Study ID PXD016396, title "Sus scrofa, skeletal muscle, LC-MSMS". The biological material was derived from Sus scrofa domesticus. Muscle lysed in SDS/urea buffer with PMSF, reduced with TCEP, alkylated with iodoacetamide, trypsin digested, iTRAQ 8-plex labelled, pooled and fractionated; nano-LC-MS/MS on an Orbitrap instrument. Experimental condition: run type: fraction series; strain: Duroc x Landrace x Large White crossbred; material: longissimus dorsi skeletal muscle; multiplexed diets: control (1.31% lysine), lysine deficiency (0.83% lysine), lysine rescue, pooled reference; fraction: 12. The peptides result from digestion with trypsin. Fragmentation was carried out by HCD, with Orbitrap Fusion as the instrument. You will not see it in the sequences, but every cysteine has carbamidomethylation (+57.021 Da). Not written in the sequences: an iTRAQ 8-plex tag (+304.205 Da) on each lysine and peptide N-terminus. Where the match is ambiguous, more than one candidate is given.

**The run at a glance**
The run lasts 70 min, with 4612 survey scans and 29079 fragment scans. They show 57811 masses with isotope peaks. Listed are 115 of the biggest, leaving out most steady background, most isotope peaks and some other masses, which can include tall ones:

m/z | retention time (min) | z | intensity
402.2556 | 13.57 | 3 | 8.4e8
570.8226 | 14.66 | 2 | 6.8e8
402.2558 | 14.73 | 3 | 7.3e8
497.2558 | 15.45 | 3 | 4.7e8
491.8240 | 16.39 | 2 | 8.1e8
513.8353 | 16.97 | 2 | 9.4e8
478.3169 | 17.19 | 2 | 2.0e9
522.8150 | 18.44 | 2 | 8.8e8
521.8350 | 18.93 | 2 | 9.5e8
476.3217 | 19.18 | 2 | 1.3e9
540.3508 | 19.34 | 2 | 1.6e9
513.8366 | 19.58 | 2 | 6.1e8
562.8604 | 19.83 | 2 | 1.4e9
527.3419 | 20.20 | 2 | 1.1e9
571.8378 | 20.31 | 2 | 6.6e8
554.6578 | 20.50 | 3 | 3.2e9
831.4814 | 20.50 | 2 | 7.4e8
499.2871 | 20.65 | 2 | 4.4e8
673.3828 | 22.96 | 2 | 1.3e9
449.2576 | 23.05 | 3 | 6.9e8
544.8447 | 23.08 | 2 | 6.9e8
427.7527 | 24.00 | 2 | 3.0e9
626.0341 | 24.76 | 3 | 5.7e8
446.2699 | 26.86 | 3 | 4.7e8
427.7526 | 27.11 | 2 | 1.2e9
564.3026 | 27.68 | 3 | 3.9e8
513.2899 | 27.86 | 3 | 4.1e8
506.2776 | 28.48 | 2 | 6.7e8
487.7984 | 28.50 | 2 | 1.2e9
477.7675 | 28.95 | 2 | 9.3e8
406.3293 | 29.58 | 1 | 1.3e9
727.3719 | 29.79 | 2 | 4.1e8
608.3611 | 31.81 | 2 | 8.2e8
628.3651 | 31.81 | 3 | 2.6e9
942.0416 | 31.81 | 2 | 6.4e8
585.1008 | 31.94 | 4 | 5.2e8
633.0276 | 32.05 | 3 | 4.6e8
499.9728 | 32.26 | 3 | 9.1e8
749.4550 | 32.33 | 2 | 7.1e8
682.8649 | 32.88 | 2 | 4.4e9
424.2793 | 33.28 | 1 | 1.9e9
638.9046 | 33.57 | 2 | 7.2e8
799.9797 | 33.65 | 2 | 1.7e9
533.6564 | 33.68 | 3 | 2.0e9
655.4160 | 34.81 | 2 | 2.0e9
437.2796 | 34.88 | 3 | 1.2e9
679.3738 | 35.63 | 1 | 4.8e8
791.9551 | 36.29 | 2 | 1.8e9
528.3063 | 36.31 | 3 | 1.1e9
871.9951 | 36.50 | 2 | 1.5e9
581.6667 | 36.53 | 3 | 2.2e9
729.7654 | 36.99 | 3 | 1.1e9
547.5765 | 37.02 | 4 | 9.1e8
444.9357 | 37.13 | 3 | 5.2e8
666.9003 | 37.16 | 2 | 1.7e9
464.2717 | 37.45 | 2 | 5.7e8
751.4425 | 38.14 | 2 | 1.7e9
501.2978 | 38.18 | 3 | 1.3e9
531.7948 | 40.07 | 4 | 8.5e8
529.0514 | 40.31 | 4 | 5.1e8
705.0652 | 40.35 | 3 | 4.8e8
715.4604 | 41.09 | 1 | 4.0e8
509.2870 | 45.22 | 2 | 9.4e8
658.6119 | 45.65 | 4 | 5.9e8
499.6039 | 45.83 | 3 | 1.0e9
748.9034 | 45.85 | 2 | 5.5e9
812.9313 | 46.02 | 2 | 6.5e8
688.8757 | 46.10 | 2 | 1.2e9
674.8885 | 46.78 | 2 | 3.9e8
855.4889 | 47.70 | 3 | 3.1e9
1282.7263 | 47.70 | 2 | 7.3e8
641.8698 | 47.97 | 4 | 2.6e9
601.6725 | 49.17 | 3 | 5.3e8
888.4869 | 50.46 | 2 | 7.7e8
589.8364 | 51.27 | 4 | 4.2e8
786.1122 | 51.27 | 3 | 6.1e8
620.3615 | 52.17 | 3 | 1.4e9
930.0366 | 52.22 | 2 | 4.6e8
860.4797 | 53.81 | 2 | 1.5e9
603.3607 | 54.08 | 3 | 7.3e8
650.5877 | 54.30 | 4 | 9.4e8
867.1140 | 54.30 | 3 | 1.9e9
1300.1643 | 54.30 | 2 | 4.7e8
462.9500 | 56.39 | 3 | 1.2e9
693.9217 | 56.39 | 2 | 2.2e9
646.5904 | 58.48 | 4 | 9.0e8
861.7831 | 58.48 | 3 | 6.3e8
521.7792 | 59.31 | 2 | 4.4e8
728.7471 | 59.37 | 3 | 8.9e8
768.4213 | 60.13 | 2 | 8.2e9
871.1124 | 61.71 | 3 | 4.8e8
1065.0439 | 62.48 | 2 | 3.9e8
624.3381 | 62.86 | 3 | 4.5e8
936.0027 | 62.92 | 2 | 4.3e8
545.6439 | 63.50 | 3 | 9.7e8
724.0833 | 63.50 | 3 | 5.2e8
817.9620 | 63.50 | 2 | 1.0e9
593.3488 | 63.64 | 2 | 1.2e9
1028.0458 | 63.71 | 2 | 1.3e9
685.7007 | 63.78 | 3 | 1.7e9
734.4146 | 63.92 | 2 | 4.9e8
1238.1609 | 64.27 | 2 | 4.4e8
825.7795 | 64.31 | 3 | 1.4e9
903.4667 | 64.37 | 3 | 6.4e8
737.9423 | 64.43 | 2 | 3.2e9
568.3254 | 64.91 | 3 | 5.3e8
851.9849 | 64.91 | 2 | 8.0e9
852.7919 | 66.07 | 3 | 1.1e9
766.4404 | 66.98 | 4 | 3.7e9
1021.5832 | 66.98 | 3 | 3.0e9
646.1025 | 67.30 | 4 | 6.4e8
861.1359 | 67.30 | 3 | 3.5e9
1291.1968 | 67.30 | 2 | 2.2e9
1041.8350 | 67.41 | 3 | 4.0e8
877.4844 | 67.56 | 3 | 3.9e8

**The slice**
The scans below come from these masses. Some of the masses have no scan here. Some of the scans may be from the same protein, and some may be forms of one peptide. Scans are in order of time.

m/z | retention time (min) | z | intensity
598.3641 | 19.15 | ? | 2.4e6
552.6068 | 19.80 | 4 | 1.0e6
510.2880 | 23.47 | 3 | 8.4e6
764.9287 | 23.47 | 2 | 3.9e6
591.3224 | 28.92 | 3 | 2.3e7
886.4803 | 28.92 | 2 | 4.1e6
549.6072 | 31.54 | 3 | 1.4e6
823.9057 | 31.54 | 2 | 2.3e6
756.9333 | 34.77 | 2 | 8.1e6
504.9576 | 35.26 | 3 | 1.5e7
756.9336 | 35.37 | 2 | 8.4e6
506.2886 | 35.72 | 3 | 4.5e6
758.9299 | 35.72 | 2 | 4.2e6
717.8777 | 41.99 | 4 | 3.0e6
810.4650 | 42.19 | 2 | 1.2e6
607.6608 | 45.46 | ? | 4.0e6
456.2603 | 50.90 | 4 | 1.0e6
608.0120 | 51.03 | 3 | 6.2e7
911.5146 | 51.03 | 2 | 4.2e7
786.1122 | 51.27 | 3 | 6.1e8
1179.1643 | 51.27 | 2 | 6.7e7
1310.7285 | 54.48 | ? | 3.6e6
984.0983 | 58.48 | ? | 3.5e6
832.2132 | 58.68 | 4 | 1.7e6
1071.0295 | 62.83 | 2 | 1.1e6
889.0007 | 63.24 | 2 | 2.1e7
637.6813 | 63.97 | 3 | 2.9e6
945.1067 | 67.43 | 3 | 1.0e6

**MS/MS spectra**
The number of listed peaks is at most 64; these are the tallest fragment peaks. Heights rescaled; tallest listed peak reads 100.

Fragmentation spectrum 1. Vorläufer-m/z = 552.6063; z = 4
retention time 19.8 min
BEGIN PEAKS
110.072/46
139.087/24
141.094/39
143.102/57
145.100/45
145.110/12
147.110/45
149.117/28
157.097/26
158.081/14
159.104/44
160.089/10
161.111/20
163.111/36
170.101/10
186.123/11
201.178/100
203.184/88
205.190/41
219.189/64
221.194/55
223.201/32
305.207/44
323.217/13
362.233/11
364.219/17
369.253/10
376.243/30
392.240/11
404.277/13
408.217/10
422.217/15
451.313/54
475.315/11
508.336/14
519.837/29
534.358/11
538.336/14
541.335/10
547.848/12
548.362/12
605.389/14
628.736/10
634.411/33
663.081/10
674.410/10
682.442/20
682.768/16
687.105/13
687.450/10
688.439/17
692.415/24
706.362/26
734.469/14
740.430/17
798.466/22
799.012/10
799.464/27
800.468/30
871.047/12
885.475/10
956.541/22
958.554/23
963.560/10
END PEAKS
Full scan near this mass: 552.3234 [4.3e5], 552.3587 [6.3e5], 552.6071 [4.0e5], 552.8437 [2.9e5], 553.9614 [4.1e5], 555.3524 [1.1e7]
Candidates: unassigned

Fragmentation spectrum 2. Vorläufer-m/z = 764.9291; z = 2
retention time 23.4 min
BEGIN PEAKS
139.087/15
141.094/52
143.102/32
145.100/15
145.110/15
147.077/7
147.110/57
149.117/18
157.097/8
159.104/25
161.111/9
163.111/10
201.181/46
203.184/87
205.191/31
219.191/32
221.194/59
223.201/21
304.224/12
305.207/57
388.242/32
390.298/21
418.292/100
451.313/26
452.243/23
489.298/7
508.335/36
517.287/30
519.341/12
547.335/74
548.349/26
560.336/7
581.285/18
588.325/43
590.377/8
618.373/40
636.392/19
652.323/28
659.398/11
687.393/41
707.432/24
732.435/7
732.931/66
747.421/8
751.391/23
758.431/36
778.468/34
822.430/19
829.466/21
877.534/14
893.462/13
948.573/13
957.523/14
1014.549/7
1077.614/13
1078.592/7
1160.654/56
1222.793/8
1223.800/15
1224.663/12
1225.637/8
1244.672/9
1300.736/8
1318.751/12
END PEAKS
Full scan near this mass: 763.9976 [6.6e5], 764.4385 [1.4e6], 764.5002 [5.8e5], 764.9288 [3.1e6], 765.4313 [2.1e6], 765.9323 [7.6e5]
Candidates: {"M[+15.9949]EAVAAQGK": "99%"}
Peak assignments:
451.313: y1
452.243: b1
508.335: y2
517.287: b2-64
581.285: b2
588.325: b3-64
636.392: y3
652.323: b3
687.393: b4-64
707.432: y4
732.931: parent-64^2
751.391: b4
758.431: b5-64
778.468: y5
822.430: b5
829.466: b6-64
877.534: y6
893.462: b6
948.573: y7
957.523: b7-64
1014.549: b8-64
1077.614: y8

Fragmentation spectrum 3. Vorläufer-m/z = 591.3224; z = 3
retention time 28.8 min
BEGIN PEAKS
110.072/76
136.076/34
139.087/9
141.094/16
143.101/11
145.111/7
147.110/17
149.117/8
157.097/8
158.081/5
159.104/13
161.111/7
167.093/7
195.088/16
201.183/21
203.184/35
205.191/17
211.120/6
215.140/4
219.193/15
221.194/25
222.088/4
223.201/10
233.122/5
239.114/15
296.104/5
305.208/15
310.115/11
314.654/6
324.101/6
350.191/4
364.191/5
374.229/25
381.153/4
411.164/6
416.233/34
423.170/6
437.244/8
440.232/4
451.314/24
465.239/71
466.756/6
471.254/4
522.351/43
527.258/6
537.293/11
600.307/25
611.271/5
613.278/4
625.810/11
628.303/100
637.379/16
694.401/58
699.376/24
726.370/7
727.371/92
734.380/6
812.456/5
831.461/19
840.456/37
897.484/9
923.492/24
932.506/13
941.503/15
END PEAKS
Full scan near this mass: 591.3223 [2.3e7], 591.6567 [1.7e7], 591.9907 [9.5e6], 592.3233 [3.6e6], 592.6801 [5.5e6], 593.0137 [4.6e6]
Candidates: not identified

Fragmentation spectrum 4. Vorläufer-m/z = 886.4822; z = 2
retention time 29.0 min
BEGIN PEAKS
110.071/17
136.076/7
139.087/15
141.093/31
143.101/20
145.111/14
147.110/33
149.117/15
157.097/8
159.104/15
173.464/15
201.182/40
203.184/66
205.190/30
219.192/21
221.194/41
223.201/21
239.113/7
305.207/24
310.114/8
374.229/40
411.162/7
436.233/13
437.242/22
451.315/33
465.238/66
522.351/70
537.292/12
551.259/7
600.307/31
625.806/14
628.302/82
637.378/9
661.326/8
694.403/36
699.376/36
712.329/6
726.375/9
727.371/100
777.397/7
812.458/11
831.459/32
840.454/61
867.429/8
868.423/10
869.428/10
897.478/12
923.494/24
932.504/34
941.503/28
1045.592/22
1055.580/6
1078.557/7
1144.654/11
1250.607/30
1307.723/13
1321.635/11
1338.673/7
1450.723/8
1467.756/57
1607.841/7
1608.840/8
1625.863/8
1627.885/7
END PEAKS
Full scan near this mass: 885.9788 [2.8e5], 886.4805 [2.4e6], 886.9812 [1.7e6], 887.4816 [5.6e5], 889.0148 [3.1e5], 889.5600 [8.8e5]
Candidates: none found

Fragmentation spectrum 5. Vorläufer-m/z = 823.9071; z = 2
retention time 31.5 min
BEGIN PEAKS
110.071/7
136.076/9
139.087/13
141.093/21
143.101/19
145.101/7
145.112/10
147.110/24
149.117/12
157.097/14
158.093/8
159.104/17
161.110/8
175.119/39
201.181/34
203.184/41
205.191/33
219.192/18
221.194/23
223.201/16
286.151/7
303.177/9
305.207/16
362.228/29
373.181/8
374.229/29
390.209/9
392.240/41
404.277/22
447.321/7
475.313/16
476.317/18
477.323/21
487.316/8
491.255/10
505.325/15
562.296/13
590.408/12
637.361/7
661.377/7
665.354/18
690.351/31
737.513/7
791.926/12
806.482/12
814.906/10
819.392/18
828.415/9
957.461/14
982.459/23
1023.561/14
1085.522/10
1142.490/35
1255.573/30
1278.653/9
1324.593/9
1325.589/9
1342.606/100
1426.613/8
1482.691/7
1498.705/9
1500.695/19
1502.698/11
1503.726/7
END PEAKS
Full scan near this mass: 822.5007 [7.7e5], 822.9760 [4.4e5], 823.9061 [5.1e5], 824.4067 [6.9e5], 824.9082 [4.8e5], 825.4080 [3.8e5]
Candidates: {"SLCYEQATSQR": "99%"}
Peak assignments:
136.076: Imm-Y
158.093: y1-17
175.119: y1
286.151: y2-17
303.177: y2
373.181: y3-17
390.209: y3
392.240: b1
487.316: b2-18
491.255: y4
505.325: b2
562.296: y5
637.361: a3
665.354: b3
690.351: y6
814.906: parent-18^2
819.392: y7
828.415: b4
957.461: b5
982.459: y8
1085.522: b6
1142.490: y9
1255.573: y10

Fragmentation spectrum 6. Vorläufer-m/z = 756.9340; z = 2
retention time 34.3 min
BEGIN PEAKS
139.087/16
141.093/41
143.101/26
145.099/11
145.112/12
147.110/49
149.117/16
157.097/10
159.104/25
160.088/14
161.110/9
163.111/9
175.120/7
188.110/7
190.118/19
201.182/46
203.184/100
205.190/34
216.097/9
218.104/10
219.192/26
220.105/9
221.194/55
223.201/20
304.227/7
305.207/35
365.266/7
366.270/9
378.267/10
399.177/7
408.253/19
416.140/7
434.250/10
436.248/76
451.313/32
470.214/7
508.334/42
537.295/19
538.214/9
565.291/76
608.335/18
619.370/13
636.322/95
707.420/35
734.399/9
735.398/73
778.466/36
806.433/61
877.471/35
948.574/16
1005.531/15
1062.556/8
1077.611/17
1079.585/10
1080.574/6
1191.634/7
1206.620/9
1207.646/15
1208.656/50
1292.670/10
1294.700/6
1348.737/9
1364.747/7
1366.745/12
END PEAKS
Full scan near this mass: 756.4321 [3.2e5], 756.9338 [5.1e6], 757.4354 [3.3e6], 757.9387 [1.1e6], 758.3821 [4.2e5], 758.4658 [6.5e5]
Compared with scan 2, the neutral mass is about 15.99 Da lighter. Shared peaks include that scan's y1, y2, y4, y5, y7 and y8. Shifted by that mass: that scan's b1 to 436.248, b2 to 565.291, b3 to 636.322, b4 to 735.398, b5 to 806.433.
Candidates: {"MEAVAAQGK": "99%"}
Peak assignments:
408.253: a1
436.248: b1
451.313: y1
508.334: y2
537.295: a2
565.291: b2
608.335: a3
619.370: y3-17
636.322: b3
707.420: y4
735.398: b4
778.466: y5
806.433: b5
877.471: b6
948.574: y7
1005.531: b7
1062.556: b8
1077.611: y8

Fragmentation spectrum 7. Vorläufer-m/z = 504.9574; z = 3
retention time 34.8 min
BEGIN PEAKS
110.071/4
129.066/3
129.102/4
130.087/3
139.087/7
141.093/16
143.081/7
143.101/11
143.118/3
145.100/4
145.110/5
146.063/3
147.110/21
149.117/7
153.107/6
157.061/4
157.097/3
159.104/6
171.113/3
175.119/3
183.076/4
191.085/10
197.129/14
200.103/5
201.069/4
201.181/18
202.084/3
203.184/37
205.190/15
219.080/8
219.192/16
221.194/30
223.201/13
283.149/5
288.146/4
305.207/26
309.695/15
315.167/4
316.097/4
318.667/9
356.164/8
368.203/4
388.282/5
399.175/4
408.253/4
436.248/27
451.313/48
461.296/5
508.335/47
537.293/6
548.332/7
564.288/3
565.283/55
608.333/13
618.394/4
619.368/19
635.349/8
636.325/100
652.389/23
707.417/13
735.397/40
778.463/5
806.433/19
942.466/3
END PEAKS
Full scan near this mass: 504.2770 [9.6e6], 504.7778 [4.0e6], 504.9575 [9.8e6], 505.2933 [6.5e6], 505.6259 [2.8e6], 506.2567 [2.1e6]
The same neutral mass as scan 6, at another charge. Shared peaks include scan 6's b1, b3, b4, b5, y1, y2 and y5.
Candidates: {"MEAVAAQGK": "99%"}
Peak assignments:
305.207: tag ion
408.253: a1
436.248: b1
451.313: y1
508.335: y2
537.293: a2
608.333: a3
619.368: y3-17
636.325: b3
735.397: b4
778.463: y5
806.433: b5

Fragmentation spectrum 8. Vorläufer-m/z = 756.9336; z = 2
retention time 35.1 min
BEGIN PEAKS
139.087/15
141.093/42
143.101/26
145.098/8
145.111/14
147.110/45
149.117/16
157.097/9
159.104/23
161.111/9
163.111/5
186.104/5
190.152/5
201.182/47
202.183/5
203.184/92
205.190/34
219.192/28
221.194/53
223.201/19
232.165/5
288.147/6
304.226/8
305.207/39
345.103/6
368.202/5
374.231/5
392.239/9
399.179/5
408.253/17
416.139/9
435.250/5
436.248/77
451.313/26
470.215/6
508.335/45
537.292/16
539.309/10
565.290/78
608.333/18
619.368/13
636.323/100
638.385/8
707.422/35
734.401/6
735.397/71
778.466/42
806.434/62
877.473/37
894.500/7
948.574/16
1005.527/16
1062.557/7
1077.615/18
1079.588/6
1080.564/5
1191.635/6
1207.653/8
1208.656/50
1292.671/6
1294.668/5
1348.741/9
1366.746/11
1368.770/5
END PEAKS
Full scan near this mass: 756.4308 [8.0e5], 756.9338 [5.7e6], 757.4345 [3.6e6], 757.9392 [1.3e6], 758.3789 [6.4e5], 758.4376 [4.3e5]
The same precursor as scan 6. Shared peaks include scan 6's b7, b8, y1, y2, y4, y5, y7 and y8.
Candidates: {"MEAVAAQGK": "99%"}
Peak assignments:
305.207: tag ion
408.253: a1
436.248: b1
451.313: y1
508.335: y2
537.292: a2
539.309: y8^2
565.290: b2
608.333: a3
619.368: y3-17
636.323: b3
707.422: y4
735.397: b4
778.466: y5
806.434: b5
877.473: b6
948.574: y7
1005.527: b7
1062.557: b8
1077.615: y8

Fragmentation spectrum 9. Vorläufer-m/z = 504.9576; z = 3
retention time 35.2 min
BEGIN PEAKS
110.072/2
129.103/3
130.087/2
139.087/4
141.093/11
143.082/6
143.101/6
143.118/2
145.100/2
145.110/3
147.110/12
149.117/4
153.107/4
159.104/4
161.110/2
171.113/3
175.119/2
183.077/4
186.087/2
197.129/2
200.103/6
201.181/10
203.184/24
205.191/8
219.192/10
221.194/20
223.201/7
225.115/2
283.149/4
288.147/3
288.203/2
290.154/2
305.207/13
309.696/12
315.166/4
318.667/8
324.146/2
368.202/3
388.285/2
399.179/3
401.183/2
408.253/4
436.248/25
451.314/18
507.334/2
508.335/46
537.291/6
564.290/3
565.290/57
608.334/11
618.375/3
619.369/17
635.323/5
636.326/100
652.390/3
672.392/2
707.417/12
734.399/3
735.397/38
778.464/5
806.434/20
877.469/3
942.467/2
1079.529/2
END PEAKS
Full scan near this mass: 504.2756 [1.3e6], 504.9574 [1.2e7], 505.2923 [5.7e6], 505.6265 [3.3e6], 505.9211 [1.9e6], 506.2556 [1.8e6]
The same precursor as scan 7 and at about the same time. Recurring here: that scan's b1, b3, b4, b5, y1, y2 and y5.
Candidates: {"MEAVAAQGK": "99%"}
Peak assignments:
143.082: internal-AA
186.087: internal-QG
200.103: internal-AQ
305.207: tag ion
408.253: a1
436.248: b1
451.314: y1
508.335: y2
537.291: a2
565.290: b2
608.334: a3
619.369: y3-17
636.326: b3
735.397: b4
778.464: y5
806.434: b5
877.469: b6

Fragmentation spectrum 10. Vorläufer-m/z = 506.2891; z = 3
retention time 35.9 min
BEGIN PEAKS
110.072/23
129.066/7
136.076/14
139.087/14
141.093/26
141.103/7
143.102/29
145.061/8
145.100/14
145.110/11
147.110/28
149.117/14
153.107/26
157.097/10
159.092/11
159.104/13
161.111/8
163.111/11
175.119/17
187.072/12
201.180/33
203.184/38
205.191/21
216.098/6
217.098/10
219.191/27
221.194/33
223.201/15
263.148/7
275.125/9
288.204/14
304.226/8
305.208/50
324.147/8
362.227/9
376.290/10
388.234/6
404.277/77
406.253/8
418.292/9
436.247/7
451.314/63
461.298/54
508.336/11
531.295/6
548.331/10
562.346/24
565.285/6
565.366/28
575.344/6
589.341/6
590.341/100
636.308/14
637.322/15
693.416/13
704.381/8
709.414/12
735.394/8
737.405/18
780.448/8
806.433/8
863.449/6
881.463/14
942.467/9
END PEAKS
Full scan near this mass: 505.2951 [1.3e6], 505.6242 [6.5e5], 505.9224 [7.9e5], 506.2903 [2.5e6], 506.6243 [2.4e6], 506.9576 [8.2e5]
Candidates: {"VGEFSGANK": "99%"}
Peak assignments:
216.098: internal-SGA
376.290: a1
404.277: b1
451.314: y1
461.298: b2
548.331: y2-17
562.346: a3
565.366: y2
590.341: b3
693.416: y4
709.414: a4
737.405: b4
780.448: y5
806.433: b5-18
863.449: b6-18
881.463: b6

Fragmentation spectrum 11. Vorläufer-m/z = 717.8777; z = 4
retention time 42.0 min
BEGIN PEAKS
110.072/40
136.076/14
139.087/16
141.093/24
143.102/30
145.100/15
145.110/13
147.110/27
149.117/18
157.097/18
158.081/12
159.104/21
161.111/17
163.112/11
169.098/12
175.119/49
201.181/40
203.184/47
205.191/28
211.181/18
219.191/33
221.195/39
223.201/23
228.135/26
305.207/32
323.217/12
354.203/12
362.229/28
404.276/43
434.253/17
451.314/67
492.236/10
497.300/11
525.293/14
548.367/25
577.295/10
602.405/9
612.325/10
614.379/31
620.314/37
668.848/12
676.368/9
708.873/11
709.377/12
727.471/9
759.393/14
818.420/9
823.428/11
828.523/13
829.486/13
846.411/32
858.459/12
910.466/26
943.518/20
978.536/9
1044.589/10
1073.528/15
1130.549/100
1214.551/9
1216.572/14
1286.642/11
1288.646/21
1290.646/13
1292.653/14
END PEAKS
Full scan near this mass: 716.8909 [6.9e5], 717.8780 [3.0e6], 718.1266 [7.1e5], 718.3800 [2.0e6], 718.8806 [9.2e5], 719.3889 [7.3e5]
Candidates: {"EGEPEHPMVDNWRPTQPLK": "90%"}
Peak assignments:
110.072: Imm-H
434.253: b1
451.314: y1
492.236: b6^2
620.314: b3
818.420: a5
846.411: b5
943.518: y13^2

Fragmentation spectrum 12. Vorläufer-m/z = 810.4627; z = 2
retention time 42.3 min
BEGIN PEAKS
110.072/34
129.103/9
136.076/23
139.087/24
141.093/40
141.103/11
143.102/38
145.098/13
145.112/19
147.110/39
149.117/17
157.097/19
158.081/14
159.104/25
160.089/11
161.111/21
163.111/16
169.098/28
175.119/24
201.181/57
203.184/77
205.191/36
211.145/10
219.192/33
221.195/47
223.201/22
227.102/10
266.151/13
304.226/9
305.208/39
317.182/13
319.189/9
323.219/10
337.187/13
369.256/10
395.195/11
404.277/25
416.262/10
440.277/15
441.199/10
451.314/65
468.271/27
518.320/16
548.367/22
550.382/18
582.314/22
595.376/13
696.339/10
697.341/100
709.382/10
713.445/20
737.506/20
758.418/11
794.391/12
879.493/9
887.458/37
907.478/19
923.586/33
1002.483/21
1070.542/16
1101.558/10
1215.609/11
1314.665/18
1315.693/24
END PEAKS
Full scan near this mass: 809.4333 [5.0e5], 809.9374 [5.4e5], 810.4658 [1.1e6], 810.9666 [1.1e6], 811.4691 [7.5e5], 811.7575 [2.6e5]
Candidates: {"YNDPIYVK": "99%"}
Peak assignments:
136.076: Imm-Y
305.208: tag ion
440.277: a1
451.314: y1
468.271: b1
550.382: y2
582.314: b2
697.341: b3
713.445: y3
794.391: b4
907.478: b5
923.586: y5
1070.542: b6

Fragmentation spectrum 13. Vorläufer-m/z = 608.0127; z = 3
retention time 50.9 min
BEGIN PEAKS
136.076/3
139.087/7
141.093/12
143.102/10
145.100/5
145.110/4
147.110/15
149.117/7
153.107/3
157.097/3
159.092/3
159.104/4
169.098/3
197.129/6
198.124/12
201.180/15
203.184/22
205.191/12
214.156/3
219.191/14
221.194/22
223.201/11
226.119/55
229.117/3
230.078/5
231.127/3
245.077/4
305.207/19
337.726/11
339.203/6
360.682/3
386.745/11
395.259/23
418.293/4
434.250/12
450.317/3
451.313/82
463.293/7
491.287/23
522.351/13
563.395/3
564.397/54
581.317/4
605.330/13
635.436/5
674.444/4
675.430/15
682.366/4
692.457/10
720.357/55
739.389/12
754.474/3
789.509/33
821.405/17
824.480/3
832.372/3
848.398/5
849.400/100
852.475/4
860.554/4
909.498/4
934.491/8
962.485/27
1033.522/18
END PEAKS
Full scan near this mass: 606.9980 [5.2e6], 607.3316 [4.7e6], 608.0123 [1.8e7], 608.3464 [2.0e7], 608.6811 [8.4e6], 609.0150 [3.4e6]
Candidates: {"WNDEIAPQIK": "99%"}
Peak assignments:
159.092: Imm-W
169.098: internal-AP
198.124: internal-PQ-28
226.119: internal-PQ
230.078: internal-ND
245.077: internal-DE
339.203: internal-PQI
386.745: y4-17^2
395.259: y4^2
451.313: y1
463.293: a1
491.287: b1
564.397: y2
605.330: b2
674.444: y3-18
675.430: y3-17
692.457: y3
720.357: b3
789.509: y4
821.405: a4
832.372: b4-17
849.400: b4
860.554: y5
934.491: a5
962.485: b5
1033.522: b6

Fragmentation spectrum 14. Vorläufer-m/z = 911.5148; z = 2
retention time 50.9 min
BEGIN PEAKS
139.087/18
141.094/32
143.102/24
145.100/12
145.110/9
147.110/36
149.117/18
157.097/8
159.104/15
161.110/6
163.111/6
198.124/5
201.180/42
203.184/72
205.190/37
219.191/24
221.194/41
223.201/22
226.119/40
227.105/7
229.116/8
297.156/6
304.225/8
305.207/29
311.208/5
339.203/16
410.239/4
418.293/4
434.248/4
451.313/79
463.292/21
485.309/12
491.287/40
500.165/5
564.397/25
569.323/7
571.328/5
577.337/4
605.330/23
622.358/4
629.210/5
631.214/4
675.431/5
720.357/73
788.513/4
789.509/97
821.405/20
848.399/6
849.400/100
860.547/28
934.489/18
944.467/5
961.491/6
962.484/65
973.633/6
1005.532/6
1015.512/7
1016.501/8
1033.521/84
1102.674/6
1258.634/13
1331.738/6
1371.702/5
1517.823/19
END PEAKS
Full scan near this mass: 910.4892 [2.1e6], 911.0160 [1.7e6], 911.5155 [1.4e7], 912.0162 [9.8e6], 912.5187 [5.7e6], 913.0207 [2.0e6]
Same neutral mass as scan 13, at another charge and at about the same time. Recurring here: scan 13's b3, b4, b5, b6, y1, y2, y4 and y5.
Candidates: {"WNDEIAPQIK": "99%"}
Peak assignments:
198.124: internal-PQ-28
226.119: internal-PQ
297.156: internal-APQ
339.203: internal-PQI
410.239: internal-IAPQ
451.313: y1
463.292: a1
491.287: b1
564.397: y2
577.337: a2
605.330: b2
675.431: y3-17
720.357: b3
789.509: y4
821.405: a4
849.400: b4
860.547: y5
934.489: a5
944.467: b5-18
962.484: b5
973.633: y6
1015.512: b6-18
1016.501: b6-17
1033.521: b6
1102.674: y7
1258.634: b8
1331.738: y9
1371.702: b9

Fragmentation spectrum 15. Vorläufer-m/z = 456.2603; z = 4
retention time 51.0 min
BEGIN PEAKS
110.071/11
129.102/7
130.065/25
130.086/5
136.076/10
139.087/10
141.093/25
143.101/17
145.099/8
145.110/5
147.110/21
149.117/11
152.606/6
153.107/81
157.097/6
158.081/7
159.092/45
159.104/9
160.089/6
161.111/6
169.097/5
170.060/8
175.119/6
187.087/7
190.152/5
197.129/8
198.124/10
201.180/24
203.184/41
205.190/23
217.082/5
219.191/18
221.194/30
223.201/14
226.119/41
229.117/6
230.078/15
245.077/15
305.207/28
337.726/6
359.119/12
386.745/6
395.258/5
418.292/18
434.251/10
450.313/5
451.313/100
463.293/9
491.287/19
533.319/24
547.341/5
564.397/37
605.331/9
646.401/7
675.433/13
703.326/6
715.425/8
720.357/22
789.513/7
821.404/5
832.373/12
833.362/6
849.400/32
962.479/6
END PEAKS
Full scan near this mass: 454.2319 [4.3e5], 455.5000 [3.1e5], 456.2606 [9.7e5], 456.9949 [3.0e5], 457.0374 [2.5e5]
Same neutral mass as scan 14, at another charge and at about the same time. The peaks in common include scan 14's b1, b2, b3, b4, b5, y1, y2 and y4.
Candidates: {"WNDEIAPQIK": "99%"}
Peak assignments:
159.092: Imm-W
359.119: internal-NDE
386.745: y4-17^2
395.258: y4^2
451.313: y1
463.293: a1
491.287: b1
564.397: y2
605.331: b2
675.433: y3-17
703.326: b3-17
720.357: b3
789.513: y4
821.404: a4
832.373: b4-17
849.400: b4
962.479: b5

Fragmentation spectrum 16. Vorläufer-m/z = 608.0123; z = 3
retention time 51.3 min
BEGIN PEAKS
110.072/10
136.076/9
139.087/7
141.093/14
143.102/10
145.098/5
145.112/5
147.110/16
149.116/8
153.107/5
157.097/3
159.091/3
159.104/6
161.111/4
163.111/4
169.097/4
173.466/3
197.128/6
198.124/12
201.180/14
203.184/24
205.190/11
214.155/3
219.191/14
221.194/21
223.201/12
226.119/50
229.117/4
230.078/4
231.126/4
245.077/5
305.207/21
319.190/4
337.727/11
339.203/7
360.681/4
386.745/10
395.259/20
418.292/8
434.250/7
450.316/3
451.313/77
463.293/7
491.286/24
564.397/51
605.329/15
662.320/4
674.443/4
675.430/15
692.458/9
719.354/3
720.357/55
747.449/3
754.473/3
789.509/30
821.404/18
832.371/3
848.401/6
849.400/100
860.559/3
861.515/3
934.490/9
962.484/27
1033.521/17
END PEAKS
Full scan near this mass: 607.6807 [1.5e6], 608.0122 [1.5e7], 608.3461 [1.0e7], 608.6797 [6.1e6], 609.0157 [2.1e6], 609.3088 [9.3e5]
The same neutral mass as scan 14, at another charge and at about the same time. Shared peaks include scan 14's b2, b3, b4, b5, b6, y1, y2 and y4.
Candidates: {"WNDEIAPQIK": "99%"}
Peak assignments:
159.091: Imm-W
169.097: internal-AP
198.124: internal-PQ-28
226.119: internal-PQ
230.078: internal-ND
245.077: internal-DE
339.203: internal-PQI
386.745: y4-17^2
395.259: y4^2
451.313: y1
463.293: a1
491.286: b1
564.397: y2
605.329: b2
674.443: y3-18
675.430: y3-17
692.458: y3
720.357: b3
789.509: y4
821.404: a4
832.371: b4-17
849.400: b4
934.490: a5
962.484: b5
1033.521: b6

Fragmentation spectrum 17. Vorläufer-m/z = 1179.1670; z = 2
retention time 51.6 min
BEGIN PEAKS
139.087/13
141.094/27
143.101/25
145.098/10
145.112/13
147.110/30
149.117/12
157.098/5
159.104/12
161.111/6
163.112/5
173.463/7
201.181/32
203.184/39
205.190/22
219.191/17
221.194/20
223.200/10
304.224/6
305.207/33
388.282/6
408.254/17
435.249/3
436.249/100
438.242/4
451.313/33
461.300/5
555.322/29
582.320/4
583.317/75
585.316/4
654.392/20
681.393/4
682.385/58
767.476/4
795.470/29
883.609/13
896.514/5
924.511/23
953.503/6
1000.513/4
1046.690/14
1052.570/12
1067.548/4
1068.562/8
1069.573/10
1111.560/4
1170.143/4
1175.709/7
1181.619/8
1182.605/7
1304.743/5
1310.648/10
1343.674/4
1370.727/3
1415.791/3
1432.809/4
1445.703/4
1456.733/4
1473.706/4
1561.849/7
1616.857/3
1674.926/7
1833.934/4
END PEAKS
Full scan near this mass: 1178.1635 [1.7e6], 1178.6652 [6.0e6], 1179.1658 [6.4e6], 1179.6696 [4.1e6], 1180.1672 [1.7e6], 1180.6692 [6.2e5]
Candidates: {"TLIPCYEEYKK via the M+1 peak": "70%"}
Peak assignments:
305.207: tag ion
451.313: y1
883.609: y2
953.503: b10^2
1052.570: b6
1170.143: parent-17^2
1175.709: y4
1304.743: y5
1310.648: b8
1445.703: a9
1473.706: b9

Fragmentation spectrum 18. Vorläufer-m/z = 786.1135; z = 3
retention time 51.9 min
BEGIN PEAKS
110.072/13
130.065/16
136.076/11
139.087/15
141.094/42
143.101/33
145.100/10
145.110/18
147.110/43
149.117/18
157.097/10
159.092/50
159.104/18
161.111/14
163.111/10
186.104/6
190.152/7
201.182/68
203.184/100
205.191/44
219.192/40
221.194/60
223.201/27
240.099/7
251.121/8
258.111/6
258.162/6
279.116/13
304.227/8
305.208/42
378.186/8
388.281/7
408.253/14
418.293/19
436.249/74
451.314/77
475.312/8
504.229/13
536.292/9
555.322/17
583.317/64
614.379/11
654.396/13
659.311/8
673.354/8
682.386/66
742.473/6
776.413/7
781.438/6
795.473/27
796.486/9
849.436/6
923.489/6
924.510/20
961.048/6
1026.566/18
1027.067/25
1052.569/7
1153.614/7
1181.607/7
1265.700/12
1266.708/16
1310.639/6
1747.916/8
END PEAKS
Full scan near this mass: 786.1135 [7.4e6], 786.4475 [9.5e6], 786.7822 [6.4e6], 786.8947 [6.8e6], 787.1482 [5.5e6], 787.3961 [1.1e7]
Candidates: {"TLIPCYEEYKK": "65%"}
Peak assignments:
136.076: Imm-Y
451.314: y1
1052.569: b6
1181.607: b7
1310.639: b8

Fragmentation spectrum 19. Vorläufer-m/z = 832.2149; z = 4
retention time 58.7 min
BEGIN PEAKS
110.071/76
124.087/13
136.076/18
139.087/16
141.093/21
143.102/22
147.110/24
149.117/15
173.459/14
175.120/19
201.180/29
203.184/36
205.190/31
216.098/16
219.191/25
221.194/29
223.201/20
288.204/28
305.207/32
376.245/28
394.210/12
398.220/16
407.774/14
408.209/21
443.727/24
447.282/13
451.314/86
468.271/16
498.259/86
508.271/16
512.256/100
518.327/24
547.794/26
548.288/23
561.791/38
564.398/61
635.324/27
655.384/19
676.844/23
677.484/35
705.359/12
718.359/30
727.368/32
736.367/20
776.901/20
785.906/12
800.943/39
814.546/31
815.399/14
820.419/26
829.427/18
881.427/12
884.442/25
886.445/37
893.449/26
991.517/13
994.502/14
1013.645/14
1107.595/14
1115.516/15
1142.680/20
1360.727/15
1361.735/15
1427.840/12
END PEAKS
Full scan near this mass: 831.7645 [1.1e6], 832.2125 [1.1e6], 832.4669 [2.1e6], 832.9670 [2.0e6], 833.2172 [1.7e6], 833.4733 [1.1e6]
Candidates: {"AAAHCAHVFTTVSQITAIEAQHLLK": "99%"}
Peak assignments:
110.071: Imm-H
216.098: internal-SQ
376.245: b1
407.774: y4^2
408.209: b5^2
443.727: b6^2
447.282: b2
451.314: y1
512.256: b7^2
518.327: b3
561.791: b8^2
564.398: y2
635.324: b9^2
655.384: b4
676.844: b10-18^2
677.484: y3
727.368: b11-18^2
736.367: b11^2
776.901: b12-18^2
785.906: b12^2
814.546: y4
815.399: b5
820.419: b13-18^2
829.427: b13^2
884.442: b14-18^2
886.445: b6
893.449: b14^2
991.517: b16-18^2
1013.645: y6
1142.680: y7
1427.840: y10

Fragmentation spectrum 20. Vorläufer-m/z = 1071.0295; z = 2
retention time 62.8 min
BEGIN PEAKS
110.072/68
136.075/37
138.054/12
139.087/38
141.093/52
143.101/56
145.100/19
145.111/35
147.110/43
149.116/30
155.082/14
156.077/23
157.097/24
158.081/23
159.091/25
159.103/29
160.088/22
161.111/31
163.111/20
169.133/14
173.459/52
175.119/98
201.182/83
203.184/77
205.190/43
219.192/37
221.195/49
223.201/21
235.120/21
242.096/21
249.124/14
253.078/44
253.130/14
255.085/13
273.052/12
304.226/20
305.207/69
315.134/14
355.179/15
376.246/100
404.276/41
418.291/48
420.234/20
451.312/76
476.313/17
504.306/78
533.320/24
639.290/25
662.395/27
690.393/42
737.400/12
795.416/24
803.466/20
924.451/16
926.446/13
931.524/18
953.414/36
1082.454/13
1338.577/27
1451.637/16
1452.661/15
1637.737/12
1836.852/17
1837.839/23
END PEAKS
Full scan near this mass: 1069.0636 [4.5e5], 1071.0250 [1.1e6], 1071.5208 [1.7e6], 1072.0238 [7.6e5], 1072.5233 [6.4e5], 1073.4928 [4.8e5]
Candidates: {"AQWIQQEGQEYWDR": "90%"}
Peak assignments:
136.075: Imm-Y
159.091: Imm-W
175.119: y1
376.246: b1
476.313: a2
504.306: b2
639.290: y4
662.395: a3
690.393: b3
803.466: b4
931.524: b5
953.414: y7
1082.454: y8
1338.577: y10
1451.637: y11
1637.737: y12

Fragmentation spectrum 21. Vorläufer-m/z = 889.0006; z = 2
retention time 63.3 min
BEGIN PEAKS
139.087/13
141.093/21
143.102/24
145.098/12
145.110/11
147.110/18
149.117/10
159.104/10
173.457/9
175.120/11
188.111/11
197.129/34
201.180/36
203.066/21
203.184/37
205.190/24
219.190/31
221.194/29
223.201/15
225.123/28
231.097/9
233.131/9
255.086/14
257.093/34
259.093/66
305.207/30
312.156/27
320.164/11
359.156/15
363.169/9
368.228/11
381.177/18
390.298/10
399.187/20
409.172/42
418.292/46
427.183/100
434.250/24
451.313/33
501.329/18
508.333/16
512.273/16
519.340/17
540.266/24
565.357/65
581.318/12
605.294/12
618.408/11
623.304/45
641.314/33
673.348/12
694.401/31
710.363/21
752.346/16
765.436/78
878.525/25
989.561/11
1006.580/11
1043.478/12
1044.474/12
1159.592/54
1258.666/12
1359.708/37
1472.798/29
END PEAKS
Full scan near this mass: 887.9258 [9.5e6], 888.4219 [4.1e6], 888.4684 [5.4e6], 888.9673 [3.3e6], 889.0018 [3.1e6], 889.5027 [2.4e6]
Candidates: {"ITVPFLEQCPIR": "70%"}
Peak assignments:
175.120: y1
368.228: y3-17
390.298: a1
418.292: b1
501.329: b2-18
519.340: b2
618.408: b3
673.348: y5
1159.592: y9
1258.666: y10
1359.708: y11
1472.798: b10-17

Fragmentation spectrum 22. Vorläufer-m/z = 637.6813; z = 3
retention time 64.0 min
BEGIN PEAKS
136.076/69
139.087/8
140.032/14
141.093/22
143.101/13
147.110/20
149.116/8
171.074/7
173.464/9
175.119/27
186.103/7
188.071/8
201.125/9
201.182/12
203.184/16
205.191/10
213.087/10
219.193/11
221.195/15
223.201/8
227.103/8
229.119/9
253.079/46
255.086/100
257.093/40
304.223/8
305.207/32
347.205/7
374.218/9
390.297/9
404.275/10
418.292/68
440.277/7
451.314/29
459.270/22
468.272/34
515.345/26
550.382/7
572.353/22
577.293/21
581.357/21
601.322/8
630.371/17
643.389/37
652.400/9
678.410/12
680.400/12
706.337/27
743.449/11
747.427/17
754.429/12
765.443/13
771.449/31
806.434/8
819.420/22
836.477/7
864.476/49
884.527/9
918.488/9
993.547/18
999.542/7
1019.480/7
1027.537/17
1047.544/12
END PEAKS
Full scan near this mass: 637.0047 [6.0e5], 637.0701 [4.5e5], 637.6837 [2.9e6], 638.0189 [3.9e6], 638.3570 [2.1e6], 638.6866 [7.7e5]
Candidates: {"YLGPEYLQAIANVR": "90%"}
Peak assignments:
136.076: Imm-Y
175.119: y1
186.103: y3-17^2
440.277: a1
459.270: y4
468.272: b1
572.353: y5
581.357: b2
643.389: y6
754.429: y7-17
771.449: y7
836.477: a5
864.476: b5
884.527: y8
999.542: a6
1027.537: b6
Apparently also in the isolation window: PLYSVEVIETETAR/3 at m/z 637.68, with y3 347.205, y5 577.293, b3 678.410, y6 706.337, b4 765.443, y7 819.420, y8 918.488

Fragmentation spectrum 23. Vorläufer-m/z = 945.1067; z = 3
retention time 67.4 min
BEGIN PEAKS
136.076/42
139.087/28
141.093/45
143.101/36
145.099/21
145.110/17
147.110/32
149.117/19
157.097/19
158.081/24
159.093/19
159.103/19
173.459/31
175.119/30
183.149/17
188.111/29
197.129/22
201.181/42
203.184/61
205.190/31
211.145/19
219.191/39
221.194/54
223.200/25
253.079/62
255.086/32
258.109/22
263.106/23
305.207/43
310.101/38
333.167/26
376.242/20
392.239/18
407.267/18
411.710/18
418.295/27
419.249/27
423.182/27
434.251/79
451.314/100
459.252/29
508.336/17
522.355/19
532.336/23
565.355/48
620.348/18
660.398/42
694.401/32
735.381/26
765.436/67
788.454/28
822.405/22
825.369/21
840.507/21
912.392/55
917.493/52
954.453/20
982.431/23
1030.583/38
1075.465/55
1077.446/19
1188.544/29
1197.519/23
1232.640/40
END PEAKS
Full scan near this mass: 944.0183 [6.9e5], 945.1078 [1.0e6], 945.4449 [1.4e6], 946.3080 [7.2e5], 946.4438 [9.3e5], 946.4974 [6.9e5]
Candidates: {"SLDDSCSQLTSFLYSFCQQSR": "99%"}
Peak assignments:
136.076: Imm-Y
175.119: y1
305.207: tag ion
392.239: b1
620.348: b3
735.381: b4
822.405: b5
825.369: y6
912.392: y7
982.431: b6
1075.465: y8
1188.544: y9
1197.519: b8

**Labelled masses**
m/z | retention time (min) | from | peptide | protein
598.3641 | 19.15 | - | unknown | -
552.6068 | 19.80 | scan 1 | unknown | -
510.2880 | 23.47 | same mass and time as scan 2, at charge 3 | M[+15.9949]EAVAAQGK | PGAM2
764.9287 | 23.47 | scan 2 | M[+15.9949]EAVAAQGK | PGAM2
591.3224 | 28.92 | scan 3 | unknown | -
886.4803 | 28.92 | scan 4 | unknown | -
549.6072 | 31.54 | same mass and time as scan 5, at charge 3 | SLCYEQATSQR | CA2
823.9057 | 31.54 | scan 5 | SLCYEQATSQR | CA2
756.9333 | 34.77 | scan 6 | MEAVAAQGK | PGAM2
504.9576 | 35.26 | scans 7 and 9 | MEAVAAQGK | PGAM2
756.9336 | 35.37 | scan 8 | MEAVAAQGK | PGAM2
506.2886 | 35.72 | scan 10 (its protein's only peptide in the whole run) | VGEFSGANK | TXN (rests on one peptide)
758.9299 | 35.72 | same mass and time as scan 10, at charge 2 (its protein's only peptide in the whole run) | VGEFSGANK | TXN (rests on one peptide)
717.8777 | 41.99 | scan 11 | EGEPEHPMVDNWRPTQPLK | CA2
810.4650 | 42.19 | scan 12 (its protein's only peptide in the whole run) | YNDPIYVK | AP1B1 (rests on one peptide)
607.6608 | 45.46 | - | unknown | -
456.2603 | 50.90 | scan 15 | WNDEIAPQIK | PGAM2
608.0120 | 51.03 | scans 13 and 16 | WNDEIAPQIK | PGAM2
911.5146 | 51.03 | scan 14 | WNDEIAPQIK | PGAM2
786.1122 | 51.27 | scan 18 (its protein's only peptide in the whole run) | TLIPCYEEYKK (uncertain) | Integrin subunit alpha 9 (A0A8D1JHP4), if the peptide is right (rests on one peptide)
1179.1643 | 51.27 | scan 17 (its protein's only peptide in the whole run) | TLIPCYEEYKK via the M+1 peak (uncertain) | Integrin subunit alpha 9 (A0A8D1JHP4), if the peptide is right (rests on one peptide)
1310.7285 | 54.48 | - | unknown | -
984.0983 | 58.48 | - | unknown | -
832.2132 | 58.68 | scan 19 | AAAHCAHVFTTVSQITAIEAQHLLK | Glycogen [starch] synthase (A0A8D0UKD8)
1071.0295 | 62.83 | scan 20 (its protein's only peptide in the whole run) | AQWIQQEGQEYWDR | Ig-like domain-containing protein (A0A4X1TSD2) (rests on one peptide)
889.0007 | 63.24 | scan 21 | ITVPFLEQCPIR (uncertain) | PREP, if the peptide is right
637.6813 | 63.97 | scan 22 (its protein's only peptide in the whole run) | YLGPEYLQAIANVR | INHCA (rests on one peptide)
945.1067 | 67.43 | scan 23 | SLDDSCSQLTSFLYSFCQQSR | Glycogen [starch] synthase (A0A8D0UKD8)

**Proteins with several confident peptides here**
- Scans 2, 6, 7, 8, 9, 13, 14, 15 and 16: 2 peptides of Phosphoglycerate mutase (PGAM2, B5KJG2). These scans cover residues 167-176 and 243-251 of its 253 residues.
- Scans 5 and 11: 2 peptides of Carbonic anhydrase (CA2, A0A8D0JUY7). These scans cover residues 93-103 and 278-296 of its 305 residues.
- Scans 19 and 23: 2 peptides of Glycogen [starch] synthase (A0A8D0UKD8). These scans cover residues 247-271 and 566-586 of its 744 residues.